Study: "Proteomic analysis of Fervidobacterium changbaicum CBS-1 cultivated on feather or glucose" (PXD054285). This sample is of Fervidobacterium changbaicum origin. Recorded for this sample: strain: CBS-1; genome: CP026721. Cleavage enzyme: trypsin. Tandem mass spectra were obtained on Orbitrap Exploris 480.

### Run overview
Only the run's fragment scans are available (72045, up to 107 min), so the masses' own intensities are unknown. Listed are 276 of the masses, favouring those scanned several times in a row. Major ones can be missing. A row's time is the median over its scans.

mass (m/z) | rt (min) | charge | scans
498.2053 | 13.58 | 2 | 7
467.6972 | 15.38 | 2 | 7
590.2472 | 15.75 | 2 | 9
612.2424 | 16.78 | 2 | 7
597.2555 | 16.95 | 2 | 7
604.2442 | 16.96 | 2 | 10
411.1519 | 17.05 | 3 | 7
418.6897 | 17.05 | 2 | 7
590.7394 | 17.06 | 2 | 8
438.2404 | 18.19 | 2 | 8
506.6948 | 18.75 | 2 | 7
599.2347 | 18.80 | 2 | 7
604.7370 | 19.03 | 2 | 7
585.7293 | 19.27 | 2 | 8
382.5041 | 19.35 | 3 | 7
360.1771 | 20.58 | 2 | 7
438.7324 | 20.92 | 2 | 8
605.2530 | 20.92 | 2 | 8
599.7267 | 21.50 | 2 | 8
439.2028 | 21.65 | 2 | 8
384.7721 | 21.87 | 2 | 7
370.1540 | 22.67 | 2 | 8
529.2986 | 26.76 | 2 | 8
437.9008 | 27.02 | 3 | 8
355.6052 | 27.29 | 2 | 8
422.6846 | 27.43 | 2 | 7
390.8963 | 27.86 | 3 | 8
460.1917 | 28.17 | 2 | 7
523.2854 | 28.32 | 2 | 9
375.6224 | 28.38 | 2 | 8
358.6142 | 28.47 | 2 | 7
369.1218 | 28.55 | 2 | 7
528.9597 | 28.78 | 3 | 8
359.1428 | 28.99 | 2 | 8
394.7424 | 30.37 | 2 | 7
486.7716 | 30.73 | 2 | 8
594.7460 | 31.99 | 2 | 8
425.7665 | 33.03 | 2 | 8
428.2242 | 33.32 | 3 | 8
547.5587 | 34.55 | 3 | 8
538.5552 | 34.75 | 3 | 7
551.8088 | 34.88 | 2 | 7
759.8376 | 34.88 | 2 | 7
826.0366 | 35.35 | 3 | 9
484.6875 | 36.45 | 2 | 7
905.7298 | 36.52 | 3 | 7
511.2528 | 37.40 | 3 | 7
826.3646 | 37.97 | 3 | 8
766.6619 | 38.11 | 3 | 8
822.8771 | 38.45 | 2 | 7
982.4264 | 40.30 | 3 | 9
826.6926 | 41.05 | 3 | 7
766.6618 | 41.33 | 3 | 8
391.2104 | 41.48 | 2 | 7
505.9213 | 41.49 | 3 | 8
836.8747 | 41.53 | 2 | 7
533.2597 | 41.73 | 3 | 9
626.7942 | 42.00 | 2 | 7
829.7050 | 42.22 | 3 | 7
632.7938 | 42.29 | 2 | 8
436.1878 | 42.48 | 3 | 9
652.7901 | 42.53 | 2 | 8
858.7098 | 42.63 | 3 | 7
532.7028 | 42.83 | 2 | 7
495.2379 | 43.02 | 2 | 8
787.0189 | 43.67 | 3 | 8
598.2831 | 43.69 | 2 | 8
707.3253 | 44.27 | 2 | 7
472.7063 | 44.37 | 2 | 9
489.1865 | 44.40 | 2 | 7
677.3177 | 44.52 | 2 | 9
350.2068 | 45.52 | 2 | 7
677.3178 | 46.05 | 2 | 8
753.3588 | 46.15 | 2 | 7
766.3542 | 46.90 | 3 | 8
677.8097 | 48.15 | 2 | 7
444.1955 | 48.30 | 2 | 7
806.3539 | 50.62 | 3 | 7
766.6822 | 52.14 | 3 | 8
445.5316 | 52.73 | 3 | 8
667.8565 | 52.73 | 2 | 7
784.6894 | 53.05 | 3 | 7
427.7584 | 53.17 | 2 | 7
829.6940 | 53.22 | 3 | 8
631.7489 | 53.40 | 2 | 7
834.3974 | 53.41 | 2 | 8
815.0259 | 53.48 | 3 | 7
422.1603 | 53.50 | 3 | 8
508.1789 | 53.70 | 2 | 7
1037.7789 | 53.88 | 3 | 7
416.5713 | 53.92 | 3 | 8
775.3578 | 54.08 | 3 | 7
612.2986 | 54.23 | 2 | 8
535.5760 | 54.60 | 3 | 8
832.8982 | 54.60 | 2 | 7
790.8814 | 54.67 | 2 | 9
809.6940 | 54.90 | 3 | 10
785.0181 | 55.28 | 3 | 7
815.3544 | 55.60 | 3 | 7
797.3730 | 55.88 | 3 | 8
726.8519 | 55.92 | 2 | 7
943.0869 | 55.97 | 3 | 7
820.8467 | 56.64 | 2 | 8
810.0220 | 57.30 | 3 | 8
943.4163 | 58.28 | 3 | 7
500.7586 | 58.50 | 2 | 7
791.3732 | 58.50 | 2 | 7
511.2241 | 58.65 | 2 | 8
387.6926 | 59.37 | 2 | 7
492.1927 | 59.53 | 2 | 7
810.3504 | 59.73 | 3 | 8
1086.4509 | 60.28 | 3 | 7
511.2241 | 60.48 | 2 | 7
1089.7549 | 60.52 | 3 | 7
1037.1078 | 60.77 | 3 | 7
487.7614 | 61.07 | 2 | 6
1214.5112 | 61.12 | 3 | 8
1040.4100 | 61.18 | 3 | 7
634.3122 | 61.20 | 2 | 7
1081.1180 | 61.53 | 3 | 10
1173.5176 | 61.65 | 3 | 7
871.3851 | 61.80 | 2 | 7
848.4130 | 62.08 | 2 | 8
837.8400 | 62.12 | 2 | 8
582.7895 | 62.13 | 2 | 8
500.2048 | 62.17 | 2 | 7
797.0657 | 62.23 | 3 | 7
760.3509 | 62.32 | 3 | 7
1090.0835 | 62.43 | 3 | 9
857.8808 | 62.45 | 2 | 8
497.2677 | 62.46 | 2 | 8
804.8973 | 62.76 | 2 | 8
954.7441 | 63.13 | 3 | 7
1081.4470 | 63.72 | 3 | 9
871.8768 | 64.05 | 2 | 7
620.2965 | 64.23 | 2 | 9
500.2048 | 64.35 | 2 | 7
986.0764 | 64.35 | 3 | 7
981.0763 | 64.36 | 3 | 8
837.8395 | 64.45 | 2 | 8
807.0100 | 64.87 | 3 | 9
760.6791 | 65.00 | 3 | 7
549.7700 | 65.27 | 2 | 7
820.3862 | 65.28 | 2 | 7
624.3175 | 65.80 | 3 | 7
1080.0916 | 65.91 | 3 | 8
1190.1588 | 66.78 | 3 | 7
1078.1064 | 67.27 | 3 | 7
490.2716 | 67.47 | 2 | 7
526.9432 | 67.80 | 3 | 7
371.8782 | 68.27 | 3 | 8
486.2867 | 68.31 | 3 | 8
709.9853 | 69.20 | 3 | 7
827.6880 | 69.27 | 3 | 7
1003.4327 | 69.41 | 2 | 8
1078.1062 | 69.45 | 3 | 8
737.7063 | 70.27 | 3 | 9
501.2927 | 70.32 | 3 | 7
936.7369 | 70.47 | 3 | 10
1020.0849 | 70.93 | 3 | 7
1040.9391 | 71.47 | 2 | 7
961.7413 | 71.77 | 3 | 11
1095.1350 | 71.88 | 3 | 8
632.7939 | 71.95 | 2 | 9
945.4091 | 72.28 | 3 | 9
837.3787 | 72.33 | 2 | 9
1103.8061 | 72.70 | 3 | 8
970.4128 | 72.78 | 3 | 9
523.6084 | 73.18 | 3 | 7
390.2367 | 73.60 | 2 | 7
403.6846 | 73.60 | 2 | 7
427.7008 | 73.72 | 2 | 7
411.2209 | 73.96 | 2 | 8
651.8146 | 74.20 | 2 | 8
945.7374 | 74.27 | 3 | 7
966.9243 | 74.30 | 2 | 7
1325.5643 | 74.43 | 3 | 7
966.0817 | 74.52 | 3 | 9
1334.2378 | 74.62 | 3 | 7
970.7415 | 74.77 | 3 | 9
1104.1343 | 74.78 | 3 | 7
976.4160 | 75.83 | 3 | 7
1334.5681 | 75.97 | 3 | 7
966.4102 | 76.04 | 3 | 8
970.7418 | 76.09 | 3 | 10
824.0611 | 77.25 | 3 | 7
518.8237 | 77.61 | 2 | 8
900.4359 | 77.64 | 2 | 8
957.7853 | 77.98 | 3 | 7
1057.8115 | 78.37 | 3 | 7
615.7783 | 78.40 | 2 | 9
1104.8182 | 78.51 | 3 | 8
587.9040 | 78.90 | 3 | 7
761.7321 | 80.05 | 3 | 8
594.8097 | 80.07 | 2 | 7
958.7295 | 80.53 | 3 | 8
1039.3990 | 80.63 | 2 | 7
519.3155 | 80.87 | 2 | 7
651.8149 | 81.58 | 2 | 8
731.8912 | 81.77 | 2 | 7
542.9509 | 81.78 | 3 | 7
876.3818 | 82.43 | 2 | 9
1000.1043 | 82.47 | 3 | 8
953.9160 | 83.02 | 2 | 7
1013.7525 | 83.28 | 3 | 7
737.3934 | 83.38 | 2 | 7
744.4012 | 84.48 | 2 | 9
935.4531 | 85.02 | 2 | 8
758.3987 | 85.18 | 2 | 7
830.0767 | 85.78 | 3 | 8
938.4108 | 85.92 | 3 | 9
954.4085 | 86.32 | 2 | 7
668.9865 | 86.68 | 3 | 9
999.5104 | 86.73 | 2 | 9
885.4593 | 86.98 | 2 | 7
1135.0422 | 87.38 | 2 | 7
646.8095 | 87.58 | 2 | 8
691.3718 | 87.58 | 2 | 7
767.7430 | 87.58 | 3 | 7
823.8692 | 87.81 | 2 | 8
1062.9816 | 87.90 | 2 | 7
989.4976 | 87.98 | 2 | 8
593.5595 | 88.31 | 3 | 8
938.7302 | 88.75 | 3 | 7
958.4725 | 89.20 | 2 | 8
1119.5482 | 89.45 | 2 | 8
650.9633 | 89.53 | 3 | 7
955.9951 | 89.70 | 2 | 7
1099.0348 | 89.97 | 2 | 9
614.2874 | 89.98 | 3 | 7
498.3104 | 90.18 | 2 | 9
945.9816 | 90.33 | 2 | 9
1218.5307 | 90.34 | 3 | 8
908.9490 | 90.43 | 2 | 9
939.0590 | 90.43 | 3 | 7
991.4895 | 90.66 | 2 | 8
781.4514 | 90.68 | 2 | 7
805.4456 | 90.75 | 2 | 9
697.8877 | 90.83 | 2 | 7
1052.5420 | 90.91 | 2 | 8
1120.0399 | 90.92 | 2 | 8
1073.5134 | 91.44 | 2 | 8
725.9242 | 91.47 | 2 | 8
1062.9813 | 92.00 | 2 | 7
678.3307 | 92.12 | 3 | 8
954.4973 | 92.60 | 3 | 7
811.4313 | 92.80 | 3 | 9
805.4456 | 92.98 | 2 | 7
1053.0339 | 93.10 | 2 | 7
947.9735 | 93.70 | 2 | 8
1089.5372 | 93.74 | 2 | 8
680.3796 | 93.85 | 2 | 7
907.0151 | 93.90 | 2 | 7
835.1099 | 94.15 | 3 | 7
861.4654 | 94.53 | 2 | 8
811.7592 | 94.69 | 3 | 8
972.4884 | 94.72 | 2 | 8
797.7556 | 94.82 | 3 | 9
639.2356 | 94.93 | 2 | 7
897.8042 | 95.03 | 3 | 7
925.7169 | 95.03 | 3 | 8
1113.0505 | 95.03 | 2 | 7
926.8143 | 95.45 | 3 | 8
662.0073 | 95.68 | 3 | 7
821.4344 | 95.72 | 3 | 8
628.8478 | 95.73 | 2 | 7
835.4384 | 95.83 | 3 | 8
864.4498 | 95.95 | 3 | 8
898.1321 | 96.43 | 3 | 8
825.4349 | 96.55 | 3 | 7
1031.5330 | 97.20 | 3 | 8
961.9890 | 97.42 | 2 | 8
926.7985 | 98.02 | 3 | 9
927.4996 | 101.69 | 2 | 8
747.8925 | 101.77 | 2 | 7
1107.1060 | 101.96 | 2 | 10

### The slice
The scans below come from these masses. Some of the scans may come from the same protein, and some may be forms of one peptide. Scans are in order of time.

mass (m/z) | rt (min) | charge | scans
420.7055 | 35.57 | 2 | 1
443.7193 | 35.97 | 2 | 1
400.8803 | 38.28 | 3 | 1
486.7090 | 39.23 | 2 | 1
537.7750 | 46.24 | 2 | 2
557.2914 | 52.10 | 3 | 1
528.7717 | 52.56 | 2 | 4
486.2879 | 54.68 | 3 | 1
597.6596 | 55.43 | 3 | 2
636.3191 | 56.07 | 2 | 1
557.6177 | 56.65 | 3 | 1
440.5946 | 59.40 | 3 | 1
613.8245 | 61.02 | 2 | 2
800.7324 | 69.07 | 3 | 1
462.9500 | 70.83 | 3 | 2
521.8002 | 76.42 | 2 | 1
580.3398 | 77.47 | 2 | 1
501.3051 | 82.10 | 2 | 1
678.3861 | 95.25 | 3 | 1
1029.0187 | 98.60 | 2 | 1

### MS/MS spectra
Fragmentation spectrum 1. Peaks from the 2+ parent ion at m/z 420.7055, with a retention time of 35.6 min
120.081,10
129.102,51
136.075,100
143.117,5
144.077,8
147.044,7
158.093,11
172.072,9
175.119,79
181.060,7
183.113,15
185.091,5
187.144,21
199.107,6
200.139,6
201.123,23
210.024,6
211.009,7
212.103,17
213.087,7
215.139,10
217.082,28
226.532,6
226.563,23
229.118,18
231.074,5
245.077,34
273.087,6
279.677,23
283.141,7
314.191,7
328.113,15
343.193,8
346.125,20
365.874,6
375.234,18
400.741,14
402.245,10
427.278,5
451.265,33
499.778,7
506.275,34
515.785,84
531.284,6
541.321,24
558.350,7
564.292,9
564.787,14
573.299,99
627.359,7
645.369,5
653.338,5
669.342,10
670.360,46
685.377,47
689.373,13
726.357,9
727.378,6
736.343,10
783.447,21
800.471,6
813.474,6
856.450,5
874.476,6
First choice: NGYMSLR
Reliability: very high, 98%
Competing matches: none
Fragment matches: 136.08 is Y immonium; 144.08 is a2; 158.09 is y1-NH3; 172.07 is b2; 175.12 is y1; 375.23 is y3; 506.28 is y4; 669.34 is y5; 726.36 is y6

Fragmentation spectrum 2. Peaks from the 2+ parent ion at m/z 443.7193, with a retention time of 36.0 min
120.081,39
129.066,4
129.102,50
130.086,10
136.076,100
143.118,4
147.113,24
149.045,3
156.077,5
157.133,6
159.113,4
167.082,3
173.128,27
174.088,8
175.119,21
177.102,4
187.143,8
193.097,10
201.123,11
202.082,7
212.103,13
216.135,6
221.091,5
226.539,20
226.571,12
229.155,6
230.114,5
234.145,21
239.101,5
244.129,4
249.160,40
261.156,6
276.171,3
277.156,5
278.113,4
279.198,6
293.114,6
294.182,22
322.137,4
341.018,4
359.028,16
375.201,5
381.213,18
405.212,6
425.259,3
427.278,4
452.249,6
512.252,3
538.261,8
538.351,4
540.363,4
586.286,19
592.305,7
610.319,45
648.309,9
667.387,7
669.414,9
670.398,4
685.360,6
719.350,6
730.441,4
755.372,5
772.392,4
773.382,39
First choice: NSVYEFK
Reliability: very high, 98%
Competing matches: none
Fragment matches: 120.08 is F immonium; 129.10 is y1-H2O; 130.09 is y1-NH3; 136.08 is Y immonium; 147.11 is y1; 174.09 is a2; 202.08 is b2; 276.17 is y2-H2O; 277.16 is y2-NH3; 294.18 is y2; 405.21 is y3-H2O; 586.29 is y4; 685.36 is y5; 772.39 is y6

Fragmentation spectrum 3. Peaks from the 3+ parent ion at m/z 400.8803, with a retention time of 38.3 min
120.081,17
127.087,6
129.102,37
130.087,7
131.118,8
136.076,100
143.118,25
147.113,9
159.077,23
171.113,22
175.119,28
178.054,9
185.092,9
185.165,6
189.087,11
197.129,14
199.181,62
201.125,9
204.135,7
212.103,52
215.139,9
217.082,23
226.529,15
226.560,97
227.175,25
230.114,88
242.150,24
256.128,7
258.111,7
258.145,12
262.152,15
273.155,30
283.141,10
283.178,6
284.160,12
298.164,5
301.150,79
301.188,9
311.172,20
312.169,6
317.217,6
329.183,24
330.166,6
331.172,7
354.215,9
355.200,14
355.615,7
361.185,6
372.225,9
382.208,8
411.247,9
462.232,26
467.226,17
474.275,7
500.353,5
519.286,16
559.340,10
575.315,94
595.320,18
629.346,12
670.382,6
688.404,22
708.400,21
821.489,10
First choice: YSELLKYER
Reliability: high, 95%
Competing matches: none
Fragment matches: 136.08 is Y immonium; 175.12 is y1; 298.16 is y4++; 411.25 is y6++; 467.23 is y3; 519.29 is y8++; 595.32 is y4; 708.40 is y5; 821.49 is y6

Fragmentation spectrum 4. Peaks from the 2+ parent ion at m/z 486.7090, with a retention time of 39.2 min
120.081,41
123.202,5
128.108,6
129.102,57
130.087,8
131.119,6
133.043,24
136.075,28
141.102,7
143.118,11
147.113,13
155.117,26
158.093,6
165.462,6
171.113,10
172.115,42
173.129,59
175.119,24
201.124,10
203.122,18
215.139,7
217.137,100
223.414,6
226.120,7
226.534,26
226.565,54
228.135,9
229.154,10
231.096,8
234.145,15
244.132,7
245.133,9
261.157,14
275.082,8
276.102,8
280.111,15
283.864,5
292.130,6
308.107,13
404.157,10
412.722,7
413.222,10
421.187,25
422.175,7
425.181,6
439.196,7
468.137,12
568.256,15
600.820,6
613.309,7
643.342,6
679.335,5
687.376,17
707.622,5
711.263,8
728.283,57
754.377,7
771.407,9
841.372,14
First choice: MIC(cam)FC(cam)NK
Reliability: very high, 99%
Competing matches: none
Fragment matches: 120.08 is F immonium; 129.10 is y1-H2O; 130.09 is y1-NH3; 133.04 is C(cam) immonium; 147.11 is y1; 217.14 is a2; 244.13 is y2-NH3; 245.13 is b2; 261.16 is y2; 404.16 is y3-NH3; 421.19 is y3; 468.14 is C(cam)FC(cam) internal; 568.26 is y4; 711.26 is y5-NH3; 728.28 is y5; 841.37 is y6

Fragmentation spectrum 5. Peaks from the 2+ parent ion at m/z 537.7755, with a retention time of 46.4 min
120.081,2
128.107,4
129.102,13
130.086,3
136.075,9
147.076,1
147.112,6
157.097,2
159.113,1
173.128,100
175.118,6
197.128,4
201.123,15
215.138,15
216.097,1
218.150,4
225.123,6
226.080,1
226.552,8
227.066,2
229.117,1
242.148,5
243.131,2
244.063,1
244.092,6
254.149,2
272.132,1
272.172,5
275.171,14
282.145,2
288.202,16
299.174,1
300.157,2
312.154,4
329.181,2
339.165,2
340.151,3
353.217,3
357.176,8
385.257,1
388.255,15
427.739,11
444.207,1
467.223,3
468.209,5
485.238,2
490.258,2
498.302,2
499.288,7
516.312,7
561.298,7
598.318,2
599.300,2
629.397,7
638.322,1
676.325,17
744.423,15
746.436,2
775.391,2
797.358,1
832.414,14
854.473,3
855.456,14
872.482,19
First choice: ELGVDASDIR
Reliability: very high, 99%
Competing matches: none
Fragment matches: 175.12 is y1; 215.14 is a2; 225.12 is b2-H2O; 243.13 is b2; 282.15 is b3-H2O; 288.20 is y2; 300.16 is b3; 490.26 is y4; 561.30 is y5; 676.33 is y6; 775.39 is y7; 832.41 is y8

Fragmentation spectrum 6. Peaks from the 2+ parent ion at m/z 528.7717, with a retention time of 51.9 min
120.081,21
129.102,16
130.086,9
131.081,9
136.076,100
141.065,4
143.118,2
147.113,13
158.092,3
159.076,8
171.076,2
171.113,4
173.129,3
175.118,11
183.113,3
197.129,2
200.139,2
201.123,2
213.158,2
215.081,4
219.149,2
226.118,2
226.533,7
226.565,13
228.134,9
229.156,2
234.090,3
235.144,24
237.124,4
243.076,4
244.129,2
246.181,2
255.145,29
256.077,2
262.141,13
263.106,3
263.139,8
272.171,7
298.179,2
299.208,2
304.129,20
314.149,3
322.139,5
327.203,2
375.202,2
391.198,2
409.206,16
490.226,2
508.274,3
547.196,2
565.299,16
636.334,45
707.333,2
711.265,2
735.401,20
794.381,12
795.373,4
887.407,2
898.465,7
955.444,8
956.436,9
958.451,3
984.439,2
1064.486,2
First choice: GTYVAGVFDK
Reliability: very high, 99%
Competing matches: none
Fragment matches: 120.08 is F immonium; 129.10 is y1-H2O; 130.09 is y1-NH3; 131.08 is a2; 136.08 is Y immonium; 141.07 is b2-H2O; 143.12 is VA-CO internal; 147.11 is y1; 159.08 is b2; 171.11 is VA internal; 228.13 is VAG internal; 235.14 is YV-CO internal; 244.13 is y2-H2O; 262.14 is y2; 263.14 is YV internal; 304.13 is b3-H2O; 322.14 is b3; 327.20 is VAGV internal; 375.20 is AGVF internal; 391.20 is y3-H2O; 409.21 is y3; 508.27 is y4; 565.30 is y5; 636.33 is y6; 735.40 is y7; 898.47 is y8

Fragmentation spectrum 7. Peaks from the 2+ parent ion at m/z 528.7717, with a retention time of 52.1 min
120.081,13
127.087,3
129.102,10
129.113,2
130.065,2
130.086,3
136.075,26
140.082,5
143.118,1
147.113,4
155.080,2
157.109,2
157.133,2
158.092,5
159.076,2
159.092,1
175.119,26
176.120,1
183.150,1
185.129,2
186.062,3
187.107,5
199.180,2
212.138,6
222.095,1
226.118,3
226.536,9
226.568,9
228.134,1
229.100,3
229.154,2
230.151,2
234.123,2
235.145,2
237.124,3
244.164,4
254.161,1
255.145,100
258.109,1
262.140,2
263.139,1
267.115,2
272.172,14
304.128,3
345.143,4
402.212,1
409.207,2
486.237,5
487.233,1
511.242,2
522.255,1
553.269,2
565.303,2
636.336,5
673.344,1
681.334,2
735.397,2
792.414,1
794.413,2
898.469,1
The same precursor as scan 6 and at about the same time. The peaks in common include scan 6's b2, y1, y2, y3, y5, y6, y7 and y8.
First choice: GTYVAGVFDK
Reliability: very high, 99%
Competing matches: none
Fragment matches: 120.08 is F immonium; 129.10 is y1-H2O; 130.09 is y1-NH3; 136.08 is Y immonium; 147.11 is y1; 159.08 is b2; 262.14 is y2; 304.13 is b3-H2O; 409.21 is y3; 565.30 is y5; 636.34 is y6; 735.40 is y7; 898.47 is y8

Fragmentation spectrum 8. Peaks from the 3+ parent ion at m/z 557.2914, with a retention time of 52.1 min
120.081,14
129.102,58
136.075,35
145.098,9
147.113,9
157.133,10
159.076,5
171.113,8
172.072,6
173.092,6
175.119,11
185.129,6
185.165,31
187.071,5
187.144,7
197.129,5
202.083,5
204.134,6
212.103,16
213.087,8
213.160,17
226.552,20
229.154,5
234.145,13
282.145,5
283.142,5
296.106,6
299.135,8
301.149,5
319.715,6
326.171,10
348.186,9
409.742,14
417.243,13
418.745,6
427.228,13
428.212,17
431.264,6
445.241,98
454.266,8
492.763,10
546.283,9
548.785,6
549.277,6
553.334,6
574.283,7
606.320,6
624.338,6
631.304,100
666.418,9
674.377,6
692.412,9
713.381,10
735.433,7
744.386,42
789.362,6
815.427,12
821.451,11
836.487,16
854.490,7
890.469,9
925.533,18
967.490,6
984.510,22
First choice: NGTLNSVYEFKVNGK
Reliability: very high, 99%
Competing matches: none
Fragment matches: 120.08 is F immonium; 129.10 is y1-H2O; 136.08 is Y immonium; 147.11 is y1; 172.07 is b2; 204.13 is y2; 301.15 is y3-NH3; 417.24 is y4; 492.76 is y8++; 692.41 is y6; 821.45 is y7; 967.49 is y8-NH3; 984.51 is y8
Another precursor seems to contribute: LVKPDLSTALGEPNSK (3+, m/z 556.98): 213.16 is b2; 234.15 is y2; 348.19 is y3; 445.24 is y4; 553.33 is b5; 574.28 is y5; 631.30 is y6; 666.42 is b6; 744.39 is y7; 815.43 is y8; 925.53 is b9

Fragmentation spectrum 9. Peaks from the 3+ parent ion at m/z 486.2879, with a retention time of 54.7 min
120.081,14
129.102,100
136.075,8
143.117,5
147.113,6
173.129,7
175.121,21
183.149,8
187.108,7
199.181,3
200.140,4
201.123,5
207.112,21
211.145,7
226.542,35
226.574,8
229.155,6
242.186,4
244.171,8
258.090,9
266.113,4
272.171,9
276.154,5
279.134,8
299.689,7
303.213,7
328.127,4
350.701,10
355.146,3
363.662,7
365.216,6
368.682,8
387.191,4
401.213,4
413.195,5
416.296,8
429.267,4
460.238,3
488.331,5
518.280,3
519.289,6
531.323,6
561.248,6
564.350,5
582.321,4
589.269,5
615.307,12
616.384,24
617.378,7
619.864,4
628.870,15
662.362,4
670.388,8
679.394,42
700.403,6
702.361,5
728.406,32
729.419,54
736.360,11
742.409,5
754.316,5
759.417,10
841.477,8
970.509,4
First choice: VTEREILEAIKR
Reliability: very high, 99%
Competing matches: none
Fragment matches: 173.13 is a2; 175.12 is y1; 200.14 is y3-NH3++; 201.12 is b2; 244.17 is y4++; 299.69 is y5-H2O++; 303.21 is y2; 416.30 is y3; 564.35 is y9++; 615.31 is b5; 616.38 is y5; 619.86 is y10-H2O++; 628.87 is y10++; 670.39 is y11-H2O++; 679.39 is y11++; 700.40 is a6; 728.41 is b6; 841.48 is b7; 970.51 is b8

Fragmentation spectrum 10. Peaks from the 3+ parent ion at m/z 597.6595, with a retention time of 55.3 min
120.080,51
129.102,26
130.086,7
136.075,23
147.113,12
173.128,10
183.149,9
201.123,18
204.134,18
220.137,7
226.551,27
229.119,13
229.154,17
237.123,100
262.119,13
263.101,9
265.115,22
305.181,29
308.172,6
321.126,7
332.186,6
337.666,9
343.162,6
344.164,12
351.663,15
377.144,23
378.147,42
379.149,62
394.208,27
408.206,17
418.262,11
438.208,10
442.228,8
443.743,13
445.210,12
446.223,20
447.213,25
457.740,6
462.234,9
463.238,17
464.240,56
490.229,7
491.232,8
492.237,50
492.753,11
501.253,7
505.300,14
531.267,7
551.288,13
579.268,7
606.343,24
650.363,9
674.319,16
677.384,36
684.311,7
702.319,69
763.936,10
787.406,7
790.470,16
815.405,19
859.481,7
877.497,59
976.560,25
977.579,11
First choice: TYDKGHIVSLATSLTGK
Reliability: very high, 99%
Competing matches: none
Fragment matches: 129.10 is y1-H2O; 130.09 is y1-NH3; 136.08 is Y immonium; 147.11 is y1; 201.12 is y4-NH3++; 204.13 is y2; 237.12 is a2; 265.12 is b2; 305.18 is y3; 308.17 is GHI internal; 351.66 is b6++; 408.21 is b7++; 418.26 is y4; 438.21 is DKGH internal; 457.74 is b8++; 490.23 is b4-H2O; 501.25 is b9++; 505.30 is y5; 606.34 is y6; 677.38 is y7; 684.31 is b6-H2O; 702.32 is b6; 763.94 is y15++; 787.41 is a7; 790.47 is y8; 815.41 is b7; 859.48 is y9-H2O; 877.50 is y9; 976.56 is y10

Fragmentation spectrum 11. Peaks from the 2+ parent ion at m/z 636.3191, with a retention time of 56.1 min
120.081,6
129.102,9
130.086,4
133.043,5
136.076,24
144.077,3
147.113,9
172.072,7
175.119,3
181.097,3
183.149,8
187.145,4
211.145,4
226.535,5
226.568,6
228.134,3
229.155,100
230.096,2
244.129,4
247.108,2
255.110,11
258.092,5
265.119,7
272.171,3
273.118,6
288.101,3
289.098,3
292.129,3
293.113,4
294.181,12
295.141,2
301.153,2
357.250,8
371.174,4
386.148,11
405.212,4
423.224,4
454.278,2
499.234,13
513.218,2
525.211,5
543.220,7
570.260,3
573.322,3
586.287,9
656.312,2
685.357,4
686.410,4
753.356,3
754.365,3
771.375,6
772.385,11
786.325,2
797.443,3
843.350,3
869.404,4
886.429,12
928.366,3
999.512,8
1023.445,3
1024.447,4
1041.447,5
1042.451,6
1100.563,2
Relative to scan 2, this peptide measures about 385.20 Da heavier. Shared peaks include scan 2's y1, y2, y4, y5 and y6.
First choice: NGTLNSVYEFK
Reliability: very high, 99%
Competing matches: none
Fragment matches: 120.08 is F immonium; 129.10 is y1-H2O; 130.09 is y1-NH3; 136.08 is Y immonium; 144.08 is a2; 147.11 is y1; 172.07 is b2; 255.11 is b3-H2O; 273.12 is b3; 294.18 is y2; 301.15 is NSV internal; 405.21 is y3-H2O; 423.22 is y3; 586.29 is y4; 685.36 is y5; 772.39 is y6; 869.40 is y7-NH3; 886.43 is y7; 999.51 is y8; 1100.56 is y9

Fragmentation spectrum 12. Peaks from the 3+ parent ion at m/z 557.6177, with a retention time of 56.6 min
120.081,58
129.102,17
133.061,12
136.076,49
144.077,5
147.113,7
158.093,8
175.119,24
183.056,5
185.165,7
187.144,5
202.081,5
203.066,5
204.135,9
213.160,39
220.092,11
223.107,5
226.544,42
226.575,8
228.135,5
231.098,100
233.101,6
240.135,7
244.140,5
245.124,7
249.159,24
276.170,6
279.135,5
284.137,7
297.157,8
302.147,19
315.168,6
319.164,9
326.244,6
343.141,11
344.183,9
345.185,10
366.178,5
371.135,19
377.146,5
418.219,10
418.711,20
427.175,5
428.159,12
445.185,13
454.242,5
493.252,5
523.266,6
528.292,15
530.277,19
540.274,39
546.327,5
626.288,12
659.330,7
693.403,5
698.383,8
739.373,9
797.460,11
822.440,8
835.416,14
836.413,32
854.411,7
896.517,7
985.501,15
Against scan 8, the neutral mass is about 0.98 Da heavier. Recurring here: scan 8's y1 and y2. Moved by the same mass, divided by the ion's charge: scan 8's y6 to 693.40, y7 to 822.44, y8 to 985.50, y8++ to 493.25.
First choice: NGTLNSVYEFKVN(deam)GK
Reliability: high, 85%
Competing matches: none
Fragment matches: 120.08 is F immonium; 129.10 is y1-H2O; 136.08 is Y immonium; 144.08 is a2; 147.11 is y1; 204.14 is y2; 245.12 is a3; 297.16 is LNS-H2O internal; 315.17 is LNS internal; 319.16 is y3; 493.25 is y8++; 546.33 is y5; 693.40 is y6; 822.44 is y7; 985.50 is y8

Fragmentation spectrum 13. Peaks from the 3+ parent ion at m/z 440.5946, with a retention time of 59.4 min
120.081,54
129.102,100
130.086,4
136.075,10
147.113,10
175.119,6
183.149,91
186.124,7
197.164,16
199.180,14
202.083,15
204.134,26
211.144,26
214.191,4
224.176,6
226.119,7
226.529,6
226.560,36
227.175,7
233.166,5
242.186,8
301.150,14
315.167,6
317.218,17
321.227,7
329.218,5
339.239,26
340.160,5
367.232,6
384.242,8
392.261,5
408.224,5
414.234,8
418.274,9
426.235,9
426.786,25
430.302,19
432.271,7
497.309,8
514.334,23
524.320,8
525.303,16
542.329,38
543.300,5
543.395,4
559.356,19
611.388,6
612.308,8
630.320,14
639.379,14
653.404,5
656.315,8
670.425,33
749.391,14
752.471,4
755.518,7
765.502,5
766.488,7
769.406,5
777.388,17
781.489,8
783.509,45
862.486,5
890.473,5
First choice: LRSEGSFILLGK
Reliability: very high, 98%
Competing matches: none
Fragment matches: 120.08 is F immonium; 129.10 is y1-H2O; 130.09 is y1-NH3; 147.11 is y1; 186.12 is y2-H2O; 204.13 is y2; 317.22 is y3; 430.30 is y4; 612.31 is b6-H2O; 630.32 is b6; 749.39 is a7; 777.39 is b7; 890.47 is b8

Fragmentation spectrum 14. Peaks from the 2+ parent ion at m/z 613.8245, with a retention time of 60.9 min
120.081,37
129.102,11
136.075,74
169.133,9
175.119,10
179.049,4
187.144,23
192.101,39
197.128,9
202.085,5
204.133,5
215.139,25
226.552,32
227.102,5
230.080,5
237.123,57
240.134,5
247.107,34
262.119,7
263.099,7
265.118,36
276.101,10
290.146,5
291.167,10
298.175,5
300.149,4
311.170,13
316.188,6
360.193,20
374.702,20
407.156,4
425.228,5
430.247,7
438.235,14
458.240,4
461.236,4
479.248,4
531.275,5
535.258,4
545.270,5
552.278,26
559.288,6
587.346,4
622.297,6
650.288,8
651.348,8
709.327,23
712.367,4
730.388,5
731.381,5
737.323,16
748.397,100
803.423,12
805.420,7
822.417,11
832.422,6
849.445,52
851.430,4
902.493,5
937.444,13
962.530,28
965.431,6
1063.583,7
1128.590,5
First choice: YTITPVNFSGK
Reliability: very high, 99%
Competing matches: none
Fragment matches: 120.08 is F immonium; 129.10 is y1-H2O; 136.08 is Y immonium; 169.13 is PV-CO internal; 187.14 is TI-CO internal; 197.13 is PV internal; 204.13 is y2; 215.14 is TI internal; 237.12 is a2; 247.11 is b2-H2O; 262.12 is NF internal; 265.12 is b2; 291.17 is y3; 298.18 is TPV internal; 311.17 is PVN internal; 316.19 is TIT internal; 360.19 is b3-H2O; 374.70 is y7++; 425.23 is y8++; 438.24 is y4; 458.24 is PVNF internal; 461.24 is b4-H2O; 479.25 is b4; 535.26 is y5-NH3; 545.27 is PVNFS internal; 552.28 is y5; 651.35 is y6; 730.39 is y7-H2O; 731.38 is y7-NH3; 748.40 is y7; 832.42 is y8-NH3; 849.45 is y8; 962.53 is y9; 1063.58 is y10
Another precursor seems to contribute: KEPPM(ox)LPEVSEVDVVR (3+, m/z 613.99): 175.12 is y1; 712.37 is b6; 803.42 is y7; 902.49 is y8; 1128.59 is y10

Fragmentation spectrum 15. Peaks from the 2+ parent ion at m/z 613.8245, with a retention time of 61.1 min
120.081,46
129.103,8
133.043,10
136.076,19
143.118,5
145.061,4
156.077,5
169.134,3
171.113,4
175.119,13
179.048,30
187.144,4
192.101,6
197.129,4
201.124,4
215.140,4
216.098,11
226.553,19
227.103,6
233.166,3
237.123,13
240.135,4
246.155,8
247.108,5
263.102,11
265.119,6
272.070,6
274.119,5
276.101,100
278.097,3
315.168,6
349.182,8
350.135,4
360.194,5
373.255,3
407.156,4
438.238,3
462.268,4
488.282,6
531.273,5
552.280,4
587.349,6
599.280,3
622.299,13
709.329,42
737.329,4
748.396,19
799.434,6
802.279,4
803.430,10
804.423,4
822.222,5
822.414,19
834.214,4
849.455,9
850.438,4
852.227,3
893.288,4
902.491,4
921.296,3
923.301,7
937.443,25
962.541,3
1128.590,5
Same precursor as scan 14 and at about the same time. Recurring here: that scan's b2, y4, y5, y7, y8 and y9.
First choice: YTITPVNFSGK
Reliability: very high, 99%
Competing matches: none
Fragment matches: 120.08 is F immonium; 129.10 is y1-H2O; 136.08 is Y immonium; 237.12 is a2; 247.11 is b2-H2O; 265.12 is b2; 360.19 is b3-H2O; 438.24 is y4; 552.28 is y5; 748.40 is y7; 849.46 is y8; 962.54 is y9
Another precursor seems to contribute: KEPPM(ox)LPEVSEVDVVR (3+, m/z 613.99): 175.12 is y1; 373.26 is y3; 488.28 is y4; 803.43 is y7; 1128.59 is y10

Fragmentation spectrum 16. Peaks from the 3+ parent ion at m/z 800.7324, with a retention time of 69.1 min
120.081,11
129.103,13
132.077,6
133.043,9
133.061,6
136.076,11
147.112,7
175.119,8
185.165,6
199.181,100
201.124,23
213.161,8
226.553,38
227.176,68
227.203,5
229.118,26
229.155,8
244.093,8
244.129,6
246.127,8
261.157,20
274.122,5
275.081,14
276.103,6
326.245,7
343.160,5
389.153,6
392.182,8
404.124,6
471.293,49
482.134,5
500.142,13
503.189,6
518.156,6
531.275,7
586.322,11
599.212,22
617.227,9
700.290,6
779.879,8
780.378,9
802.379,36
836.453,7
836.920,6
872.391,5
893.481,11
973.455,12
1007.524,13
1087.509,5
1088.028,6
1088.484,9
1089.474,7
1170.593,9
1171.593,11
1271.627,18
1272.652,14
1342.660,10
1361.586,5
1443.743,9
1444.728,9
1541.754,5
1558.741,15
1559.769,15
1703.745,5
First choice: IIVENC(cam)IDTATYNGHLDPLNK
Reliability: very high, 99%
Competing matches: none
Fragment matches: 129.10 is y1-H2O; 133.04 is C(cam) immonium; 136.08 is Y immonium; 147.11 is y1; 185.17 is IV-CO internal; 199.18 is a2; 201.12 is VE-CO internal; 213.16 is IV internal; 227.18 is b2; 229.12 is VE internal; 244.09 is EN internal; 244.13 is y2-NH3; 246.13 is C(cam)I-CO internal; 261.16 is y2; 274.12 is C(cam)I internal; 275.08 is NC(cam) internal; 326.25 is b3; 343.16 is VEN internal; 404.12 is ENC(cam) internal; 471.29 is y4; 503.19 is VENC(cam) internal; 586.32 is y5; 779.88 is y14++; 780.38 is y14++ isotope; 836.45 is y7; 893.48 is y8; 973.46 is y17++; 1007.52 is y9; 1087.51 is y19++; 1170.59 is y10; 1171.59 is y10 isotope; 1271.63 is y11; 1342.66 is y12; 1443.74 is y13; 1541.75 is y14-NH3; 1558.74 is y14

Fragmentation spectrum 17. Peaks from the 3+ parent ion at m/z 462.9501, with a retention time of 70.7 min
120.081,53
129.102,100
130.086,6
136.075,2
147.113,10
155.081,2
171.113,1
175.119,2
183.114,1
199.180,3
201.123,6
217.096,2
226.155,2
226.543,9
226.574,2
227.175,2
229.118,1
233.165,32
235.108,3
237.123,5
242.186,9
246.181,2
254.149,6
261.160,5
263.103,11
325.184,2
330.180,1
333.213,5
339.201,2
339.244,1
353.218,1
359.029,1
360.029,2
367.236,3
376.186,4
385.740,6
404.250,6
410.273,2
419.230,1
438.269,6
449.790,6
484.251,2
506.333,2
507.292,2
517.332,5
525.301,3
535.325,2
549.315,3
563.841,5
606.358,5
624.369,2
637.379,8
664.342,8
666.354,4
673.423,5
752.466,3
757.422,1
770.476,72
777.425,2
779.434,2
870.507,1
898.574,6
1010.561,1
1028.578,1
First choice: IFDLKPGVLASVK
Reliability: very high, 99%
Competing matches: none
Fragment matches: 120.08 is F immonium; 129.10 is y1-H2O; 130.09 is y1-NH3; 147.11 is y1; 155.08 is PG internal; 201.12 is DL-CO internal; 226.16 is KP internal; 229.12 is DL internal; 233.17 is a2; 235.11 is FD-CO internal; 242.19 is LK internal; 246.18 is y2; 254.15 is PGV internal; 261.16 is b2; 263.10 is FD internal; 333.21 is y3; 367.24 is PGVL internal; 376.19 is b3; 385.74 is y8++; 404.25 is y4; 438.27 is PGVLA internal; 449.79 is y9++; 506.33 is y10++; 517.33 is y5; 525.30 is PGVLAS internal; 563.84 is y11++; 637.38 is y12++; 673.42 is y7; 752.47 is y8-H2O; 770.48 is y8; 870.51 is b8; 898.57 is y9

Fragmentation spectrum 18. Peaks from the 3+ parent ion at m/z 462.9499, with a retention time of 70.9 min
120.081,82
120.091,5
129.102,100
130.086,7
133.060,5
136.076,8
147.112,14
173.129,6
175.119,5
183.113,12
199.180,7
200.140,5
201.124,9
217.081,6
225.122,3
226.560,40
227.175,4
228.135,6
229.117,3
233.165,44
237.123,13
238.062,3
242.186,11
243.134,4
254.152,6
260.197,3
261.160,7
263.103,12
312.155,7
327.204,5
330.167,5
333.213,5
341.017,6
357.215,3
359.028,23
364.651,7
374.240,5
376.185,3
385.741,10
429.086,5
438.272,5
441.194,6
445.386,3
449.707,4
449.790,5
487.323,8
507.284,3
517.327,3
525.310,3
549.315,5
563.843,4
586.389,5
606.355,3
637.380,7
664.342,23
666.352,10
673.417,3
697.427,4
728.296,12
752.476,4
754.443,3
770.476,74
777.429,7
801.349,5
Same precursor as scan 17 and at about the same time. Shared peaks include scan 17's y3, y5, y7, y8, y8++, y9++, y11++ and y12++.
First choice: IFDLKPGVLASVK
Reliability: very high, 99%
Competing matches: none
Fragment matches: 120.08 is F immonium; 129.10 is y1-H2O; 130.09 is y1-NH3; 147.11 is y1; 233.17 is a2; 254.15 is PGV internal; 261.16 is b2; 333.21 is y3; 357.22 is DLK internal; 376.19 is b3; 385.74 is y8++; 438.27 is PGVLA internal; 449.79 is y9++; 517.33 is y5; 563.84 is y11++; 637.38 is y12++; 673.42 is y7; 770.48 is y8

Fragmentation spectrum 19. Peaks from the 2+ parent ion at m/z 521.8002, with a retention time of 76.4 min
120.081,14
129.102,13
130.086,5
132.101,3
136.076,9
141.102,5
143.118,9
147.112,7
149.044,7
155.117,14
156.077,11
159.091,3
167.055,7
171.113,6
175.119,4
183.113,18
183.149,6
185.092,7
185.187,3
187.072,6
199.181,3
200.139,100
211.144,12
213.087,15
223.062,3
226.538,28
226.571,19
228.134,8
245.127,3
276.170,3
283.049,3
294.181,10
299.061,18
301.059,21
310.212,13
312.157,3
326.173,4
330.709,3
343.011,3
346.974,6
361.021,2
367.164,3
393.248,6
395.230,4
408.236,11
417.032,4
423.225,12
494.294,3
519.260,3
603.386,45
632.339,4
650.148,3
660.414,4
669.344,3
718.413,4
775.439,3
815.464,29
First choice: NLPDPLVFK
Reliability: very high, 99%
Competing matches: none
Fragment matches: 120.08 is F immonium; 129.10 is y1-H2O; 130.09 is y1-NH3; 147.11 is y1; 183.15 is LP-CO internal; 185.09 is PD-CO internal; 200.14 is a2; 211.14 is LP internal; 213.09 is PD internal; 228.13 is b2; 276.17 is y2-H2O; 294.18 is y2; 310.21 is PLV internal; 326.17 is LPD internal; 393.25 is y3; 408.24 is y7++; 423.23 is LPDP internal; 519.26 is b5-H2O; 603.39 is y5; 632.34 is b6-H2O; 718.41 is y6; 815.46 is y7

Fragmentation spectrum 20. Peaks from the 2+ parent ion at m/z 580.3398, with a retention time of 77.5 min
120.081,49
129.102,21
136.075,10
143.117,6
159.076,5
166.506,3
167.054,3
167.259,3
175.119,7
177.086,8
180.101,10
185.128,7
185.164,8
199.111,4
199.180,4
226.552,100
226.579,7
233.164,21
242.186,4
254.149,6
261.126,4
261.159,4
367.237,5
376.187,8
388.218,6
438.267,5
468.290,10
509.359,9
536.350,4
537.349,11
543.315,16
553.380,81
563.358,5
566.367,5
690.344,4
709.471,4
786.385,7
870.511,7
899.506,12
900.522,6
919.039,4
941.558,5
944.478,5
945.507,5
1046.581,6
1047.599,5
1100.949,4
Compared with scan 18, this peptide measures about 227.16 Da lighter. The peaks in common include that scan's b2 and b3. Moved by the same mass: scan 18's y8 to 543.32 (y6 here).
First choice: IFDLKPGVLAS
Reliability: very high, 99%
Competing matches: none
Fragment matches: 120.08 is F immonium; 159.08 is y2-H2O; 177.09 is y2; 233.16 is a2; 254.15 is PGV internal; 261.16 is b2; 376.19 is b3; 438.27 is PGVLA internal; 543.32 is y6; 870.51 is b8; 899.51 is y9; 1046.58 is y10

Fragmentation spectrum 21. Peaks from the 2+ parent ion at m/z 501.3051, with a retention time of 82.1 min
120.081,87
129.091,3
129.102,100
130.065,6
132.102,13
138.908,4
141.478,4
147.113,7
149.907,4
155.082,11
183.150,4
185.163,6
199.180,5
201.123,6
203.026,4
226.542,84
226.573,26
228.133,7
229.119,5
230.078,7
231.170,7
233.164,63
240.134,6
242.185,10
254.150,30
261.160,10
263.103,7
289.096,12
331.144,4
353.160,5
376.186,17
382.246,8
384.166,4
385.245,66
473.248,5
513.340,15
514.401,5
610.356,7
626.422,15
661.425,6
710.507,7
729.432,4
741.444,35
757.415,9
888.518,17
Compared with scan 20, this peptide measures about 158.07 Da lighter. The peaks in common include scan 20's b2 and b3. Moved by the same mass: scan 20's y6 to 385.25 (y4 here), y9 to 741.44 (y7 here), y10 to 888.52 (y8 here).
First choice: IFDLKPGVL
Reliability: very high, 99%
Competing matches: none
Fragment matches: 120.08 is F immonium; 132.10 is y1; 155.08 is PG internal; 201.12 is DL-CO internal; 229.12 is DL internal; 231.17 is y2; 233.16 is a2; 242.19 is LK internal; 254.15 is PGV internal; 261.16 is b2; 263.10 is FD internal; 376.19 is b3; 382.25 is KPGV internal; 385.25 is y4; 513.34 is y5; 626.42 is y6; 741.44 is y7; 888.52 is y8

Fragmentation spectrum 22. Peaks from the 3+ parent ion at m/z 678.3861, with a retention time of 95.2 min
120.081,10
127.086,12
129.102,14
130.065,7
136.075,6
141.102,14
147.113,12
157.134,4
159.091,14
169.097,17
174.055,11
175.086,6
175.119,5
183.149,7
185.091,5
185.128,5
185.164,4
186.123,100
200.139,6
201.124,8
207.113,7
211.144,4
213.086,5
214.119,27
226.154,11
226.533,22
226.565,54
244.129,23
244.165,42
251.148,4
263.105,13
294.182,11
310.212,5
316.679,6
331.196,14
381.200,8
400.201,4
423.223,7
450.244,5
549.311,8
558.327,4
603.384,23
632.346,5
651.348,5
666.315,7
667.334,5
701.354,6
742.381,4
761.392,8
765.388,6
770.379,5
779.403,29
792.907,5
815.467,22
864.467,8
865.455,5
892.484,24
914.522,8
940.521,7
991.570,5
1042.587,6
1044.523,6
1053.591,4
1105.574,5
Compared with scan 19, this peptide measures about 990.55 Da heavier. Recurring here: that scan's y1, y2, y5 and y7.
First choice: HLAQVTELVNLPDPLVFK
Reliability: very high, 99%
Competing matches: none
Fragment matches: 120.08 is F immonium; 129.10 is y1-H2O; 147.11 is y1; 251.15 is b2; 294.18 is y2; 310.21 is PLV internal; 316.68 is b6-H2O++; 381.20 is b7-H2O++; 423.22 is LPDP internal; 450.24 is b4; 549.31 is b5; 603.38 is y5; 632.35 is b6-H2O; 761.39 is b7-H2O; 779.40 is b7; 815.47 is y7; 892.48 is b8; 991.57 is b9; 1042.59 is y9

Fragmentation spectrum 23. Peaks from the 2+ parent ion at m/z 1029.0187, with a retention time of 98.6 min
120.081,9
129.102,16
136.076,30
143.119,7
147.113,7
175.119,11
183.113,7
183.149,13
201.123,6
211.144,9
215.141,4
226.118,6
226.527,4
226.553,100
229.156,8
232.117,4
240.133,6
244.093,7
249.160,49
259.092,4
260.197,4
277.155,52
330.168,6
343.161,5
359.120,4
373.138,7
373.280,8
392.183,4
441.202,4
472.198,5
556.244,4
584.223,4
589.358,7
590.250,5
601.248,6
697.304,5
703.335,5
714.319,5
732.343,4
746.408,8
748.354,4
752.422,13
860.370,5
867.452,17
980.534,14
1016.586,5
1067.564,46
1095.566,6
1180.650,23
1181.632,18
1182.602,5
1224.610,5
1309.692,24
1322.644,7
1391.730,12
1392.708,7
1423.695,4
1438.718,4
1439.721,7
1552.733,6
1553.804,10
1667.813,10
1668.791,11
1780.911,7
First choice: IYLDNEEISLDYSELLK
Reliability: very high, 99%
Competing matches: none
Fragment matches: 129.10 is y1-H2O; 136.08 is Y immonium; 147.11 is y1; 183.11 is IS-H2O internal; 201.12 is IS internal; 244.09 is NE internal; 249.16 is a2; 259.09 is EE internal; 260.20 is y2; 277.16 is b2; 330.17 is EIS internal; 343.16 is LDN internal; 359.12 is DNE internal; 373.14 is NEE internal; 373.28 is y3; 392.18 is YLD internal; 589.36 is y5; 748.35 is b6; 752.42 is y6; 860.37 is b7-NH3; 867.45 is y7; 980.53 is y8; 1067.56 is y9; 1180.65 is y10; 1309.69 is y11; 1667.81 is y14; 1780.91 is y15

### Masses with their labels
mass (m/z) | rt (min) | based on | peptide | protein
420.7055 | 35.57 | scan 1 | NGYMSLR | Glycoside hydrolase family 65 protein (A0AAE5XAZ7)
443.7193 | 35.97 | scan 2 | NSVYEFK | Glycoside hydrolase family 65 protein (A0AAE5XAZ7)
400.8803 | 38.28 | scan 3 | YSELLKYER | Glycoside hydrolase family 65 protein (A0AAE5XAZ7)
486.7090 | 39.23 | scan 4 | MIC(cam)FC(cam)NK | FAD/NAD(P)-binding oxidoreductase (A0ABX5QQT5)
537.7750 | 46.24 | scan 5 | ELGVDASDIR | FAD/NAD(P)-binding oxidoreductase (A0ABX5QQT5)
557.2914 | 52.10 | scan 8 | NGTLNSVYEFKVNGK | Glycoside hydrolase family 65 protein (A0AAE5XAZ7)
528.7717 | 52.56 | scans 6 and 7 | GTYVAGVFDK | Glycoside hydrolase family 65 protein (A0AAE5XAZ7)
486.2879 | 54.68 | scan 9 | VTEREILEAIKR | FAD/NAD(P)-binding oxidoreductase (A0ABX5QQT5)
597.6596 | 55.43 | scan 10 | TYDKGHIVSLATSLTGK | Glycoside hydrolase family 65 protein (A0AAE5XAZ7)
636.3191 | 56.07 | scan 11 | NGTLNSVYEFK | Glycoside hydrolase family 65 protein (A0AAE5XAZ7)
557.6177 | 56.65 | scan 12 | NGTLNSVYEFKVN(deam)GK | Glycoside hydrolase family 65 protein (A0AAE5XAZ7)
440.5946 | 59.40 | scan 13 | LRSEGSFILLGK | FAD/NAD(P)-binding oxidoreductase (A0ABX5QQT5)
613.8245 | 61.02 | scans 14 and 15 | YTITPVNFSGK | Glycoside hydrolase family 65 protein (A0AAE5XAZ7)
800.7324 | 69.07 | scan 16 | IIVENC(cam)IDTATYNGHLDPLNK | Glycoside hydrolase family 65 protein (A0AAE5XAZ7)
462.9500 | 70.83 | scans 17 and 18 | IFDLKPGVLASVK | Glycoside hydrolase family 65 protein (A0AAE5XAZ7)
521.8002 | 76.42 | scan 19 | NLPDPLVFK | Glycoside hydrolase family 65 protein (A0AAE5XAZ7)
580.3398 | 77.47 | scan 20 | IFDLKPGVLAS | Glycoside hydrolase family 65 protein (A0AAE5XAZ7)
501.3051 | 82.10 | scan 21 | IFDLKPGVL | Glycoside hydrolase family 65 protein (A0AAE5XAZ7)
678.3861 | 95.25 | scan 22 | HLAQVTELVNLPDPLVFK | Glycoside hydrolase family 65 protein (A0AAE5XAZ7)
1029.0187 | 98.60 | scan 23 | IYLDNEEISLDYSELLK | Glycoside hydrolase family 65 protein (A0AAE5XAZ7)

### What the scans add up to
- Scans 1, 2, 3, 6, 7, 8, 10, 11, 12, 14, 15, 16, 17, 18, 19, 20, 21, 22 and 23: 15 peptides of Glycoside hydrolase family 65 protein (CBS1_05475, A0AAE5XAZ7). These scans cover residues 25-31, 43-90, 96-110, 132-163 and 172-201 of its 762 residues.
- Scans 4, 5, 9 and 13: 4 peptides of FAD/NAD(P)-binding oxidoreductase (CBS1_02310, A0ABX5QQT5). These scans cover residues 403-421 and 456-477 of its 480 residues.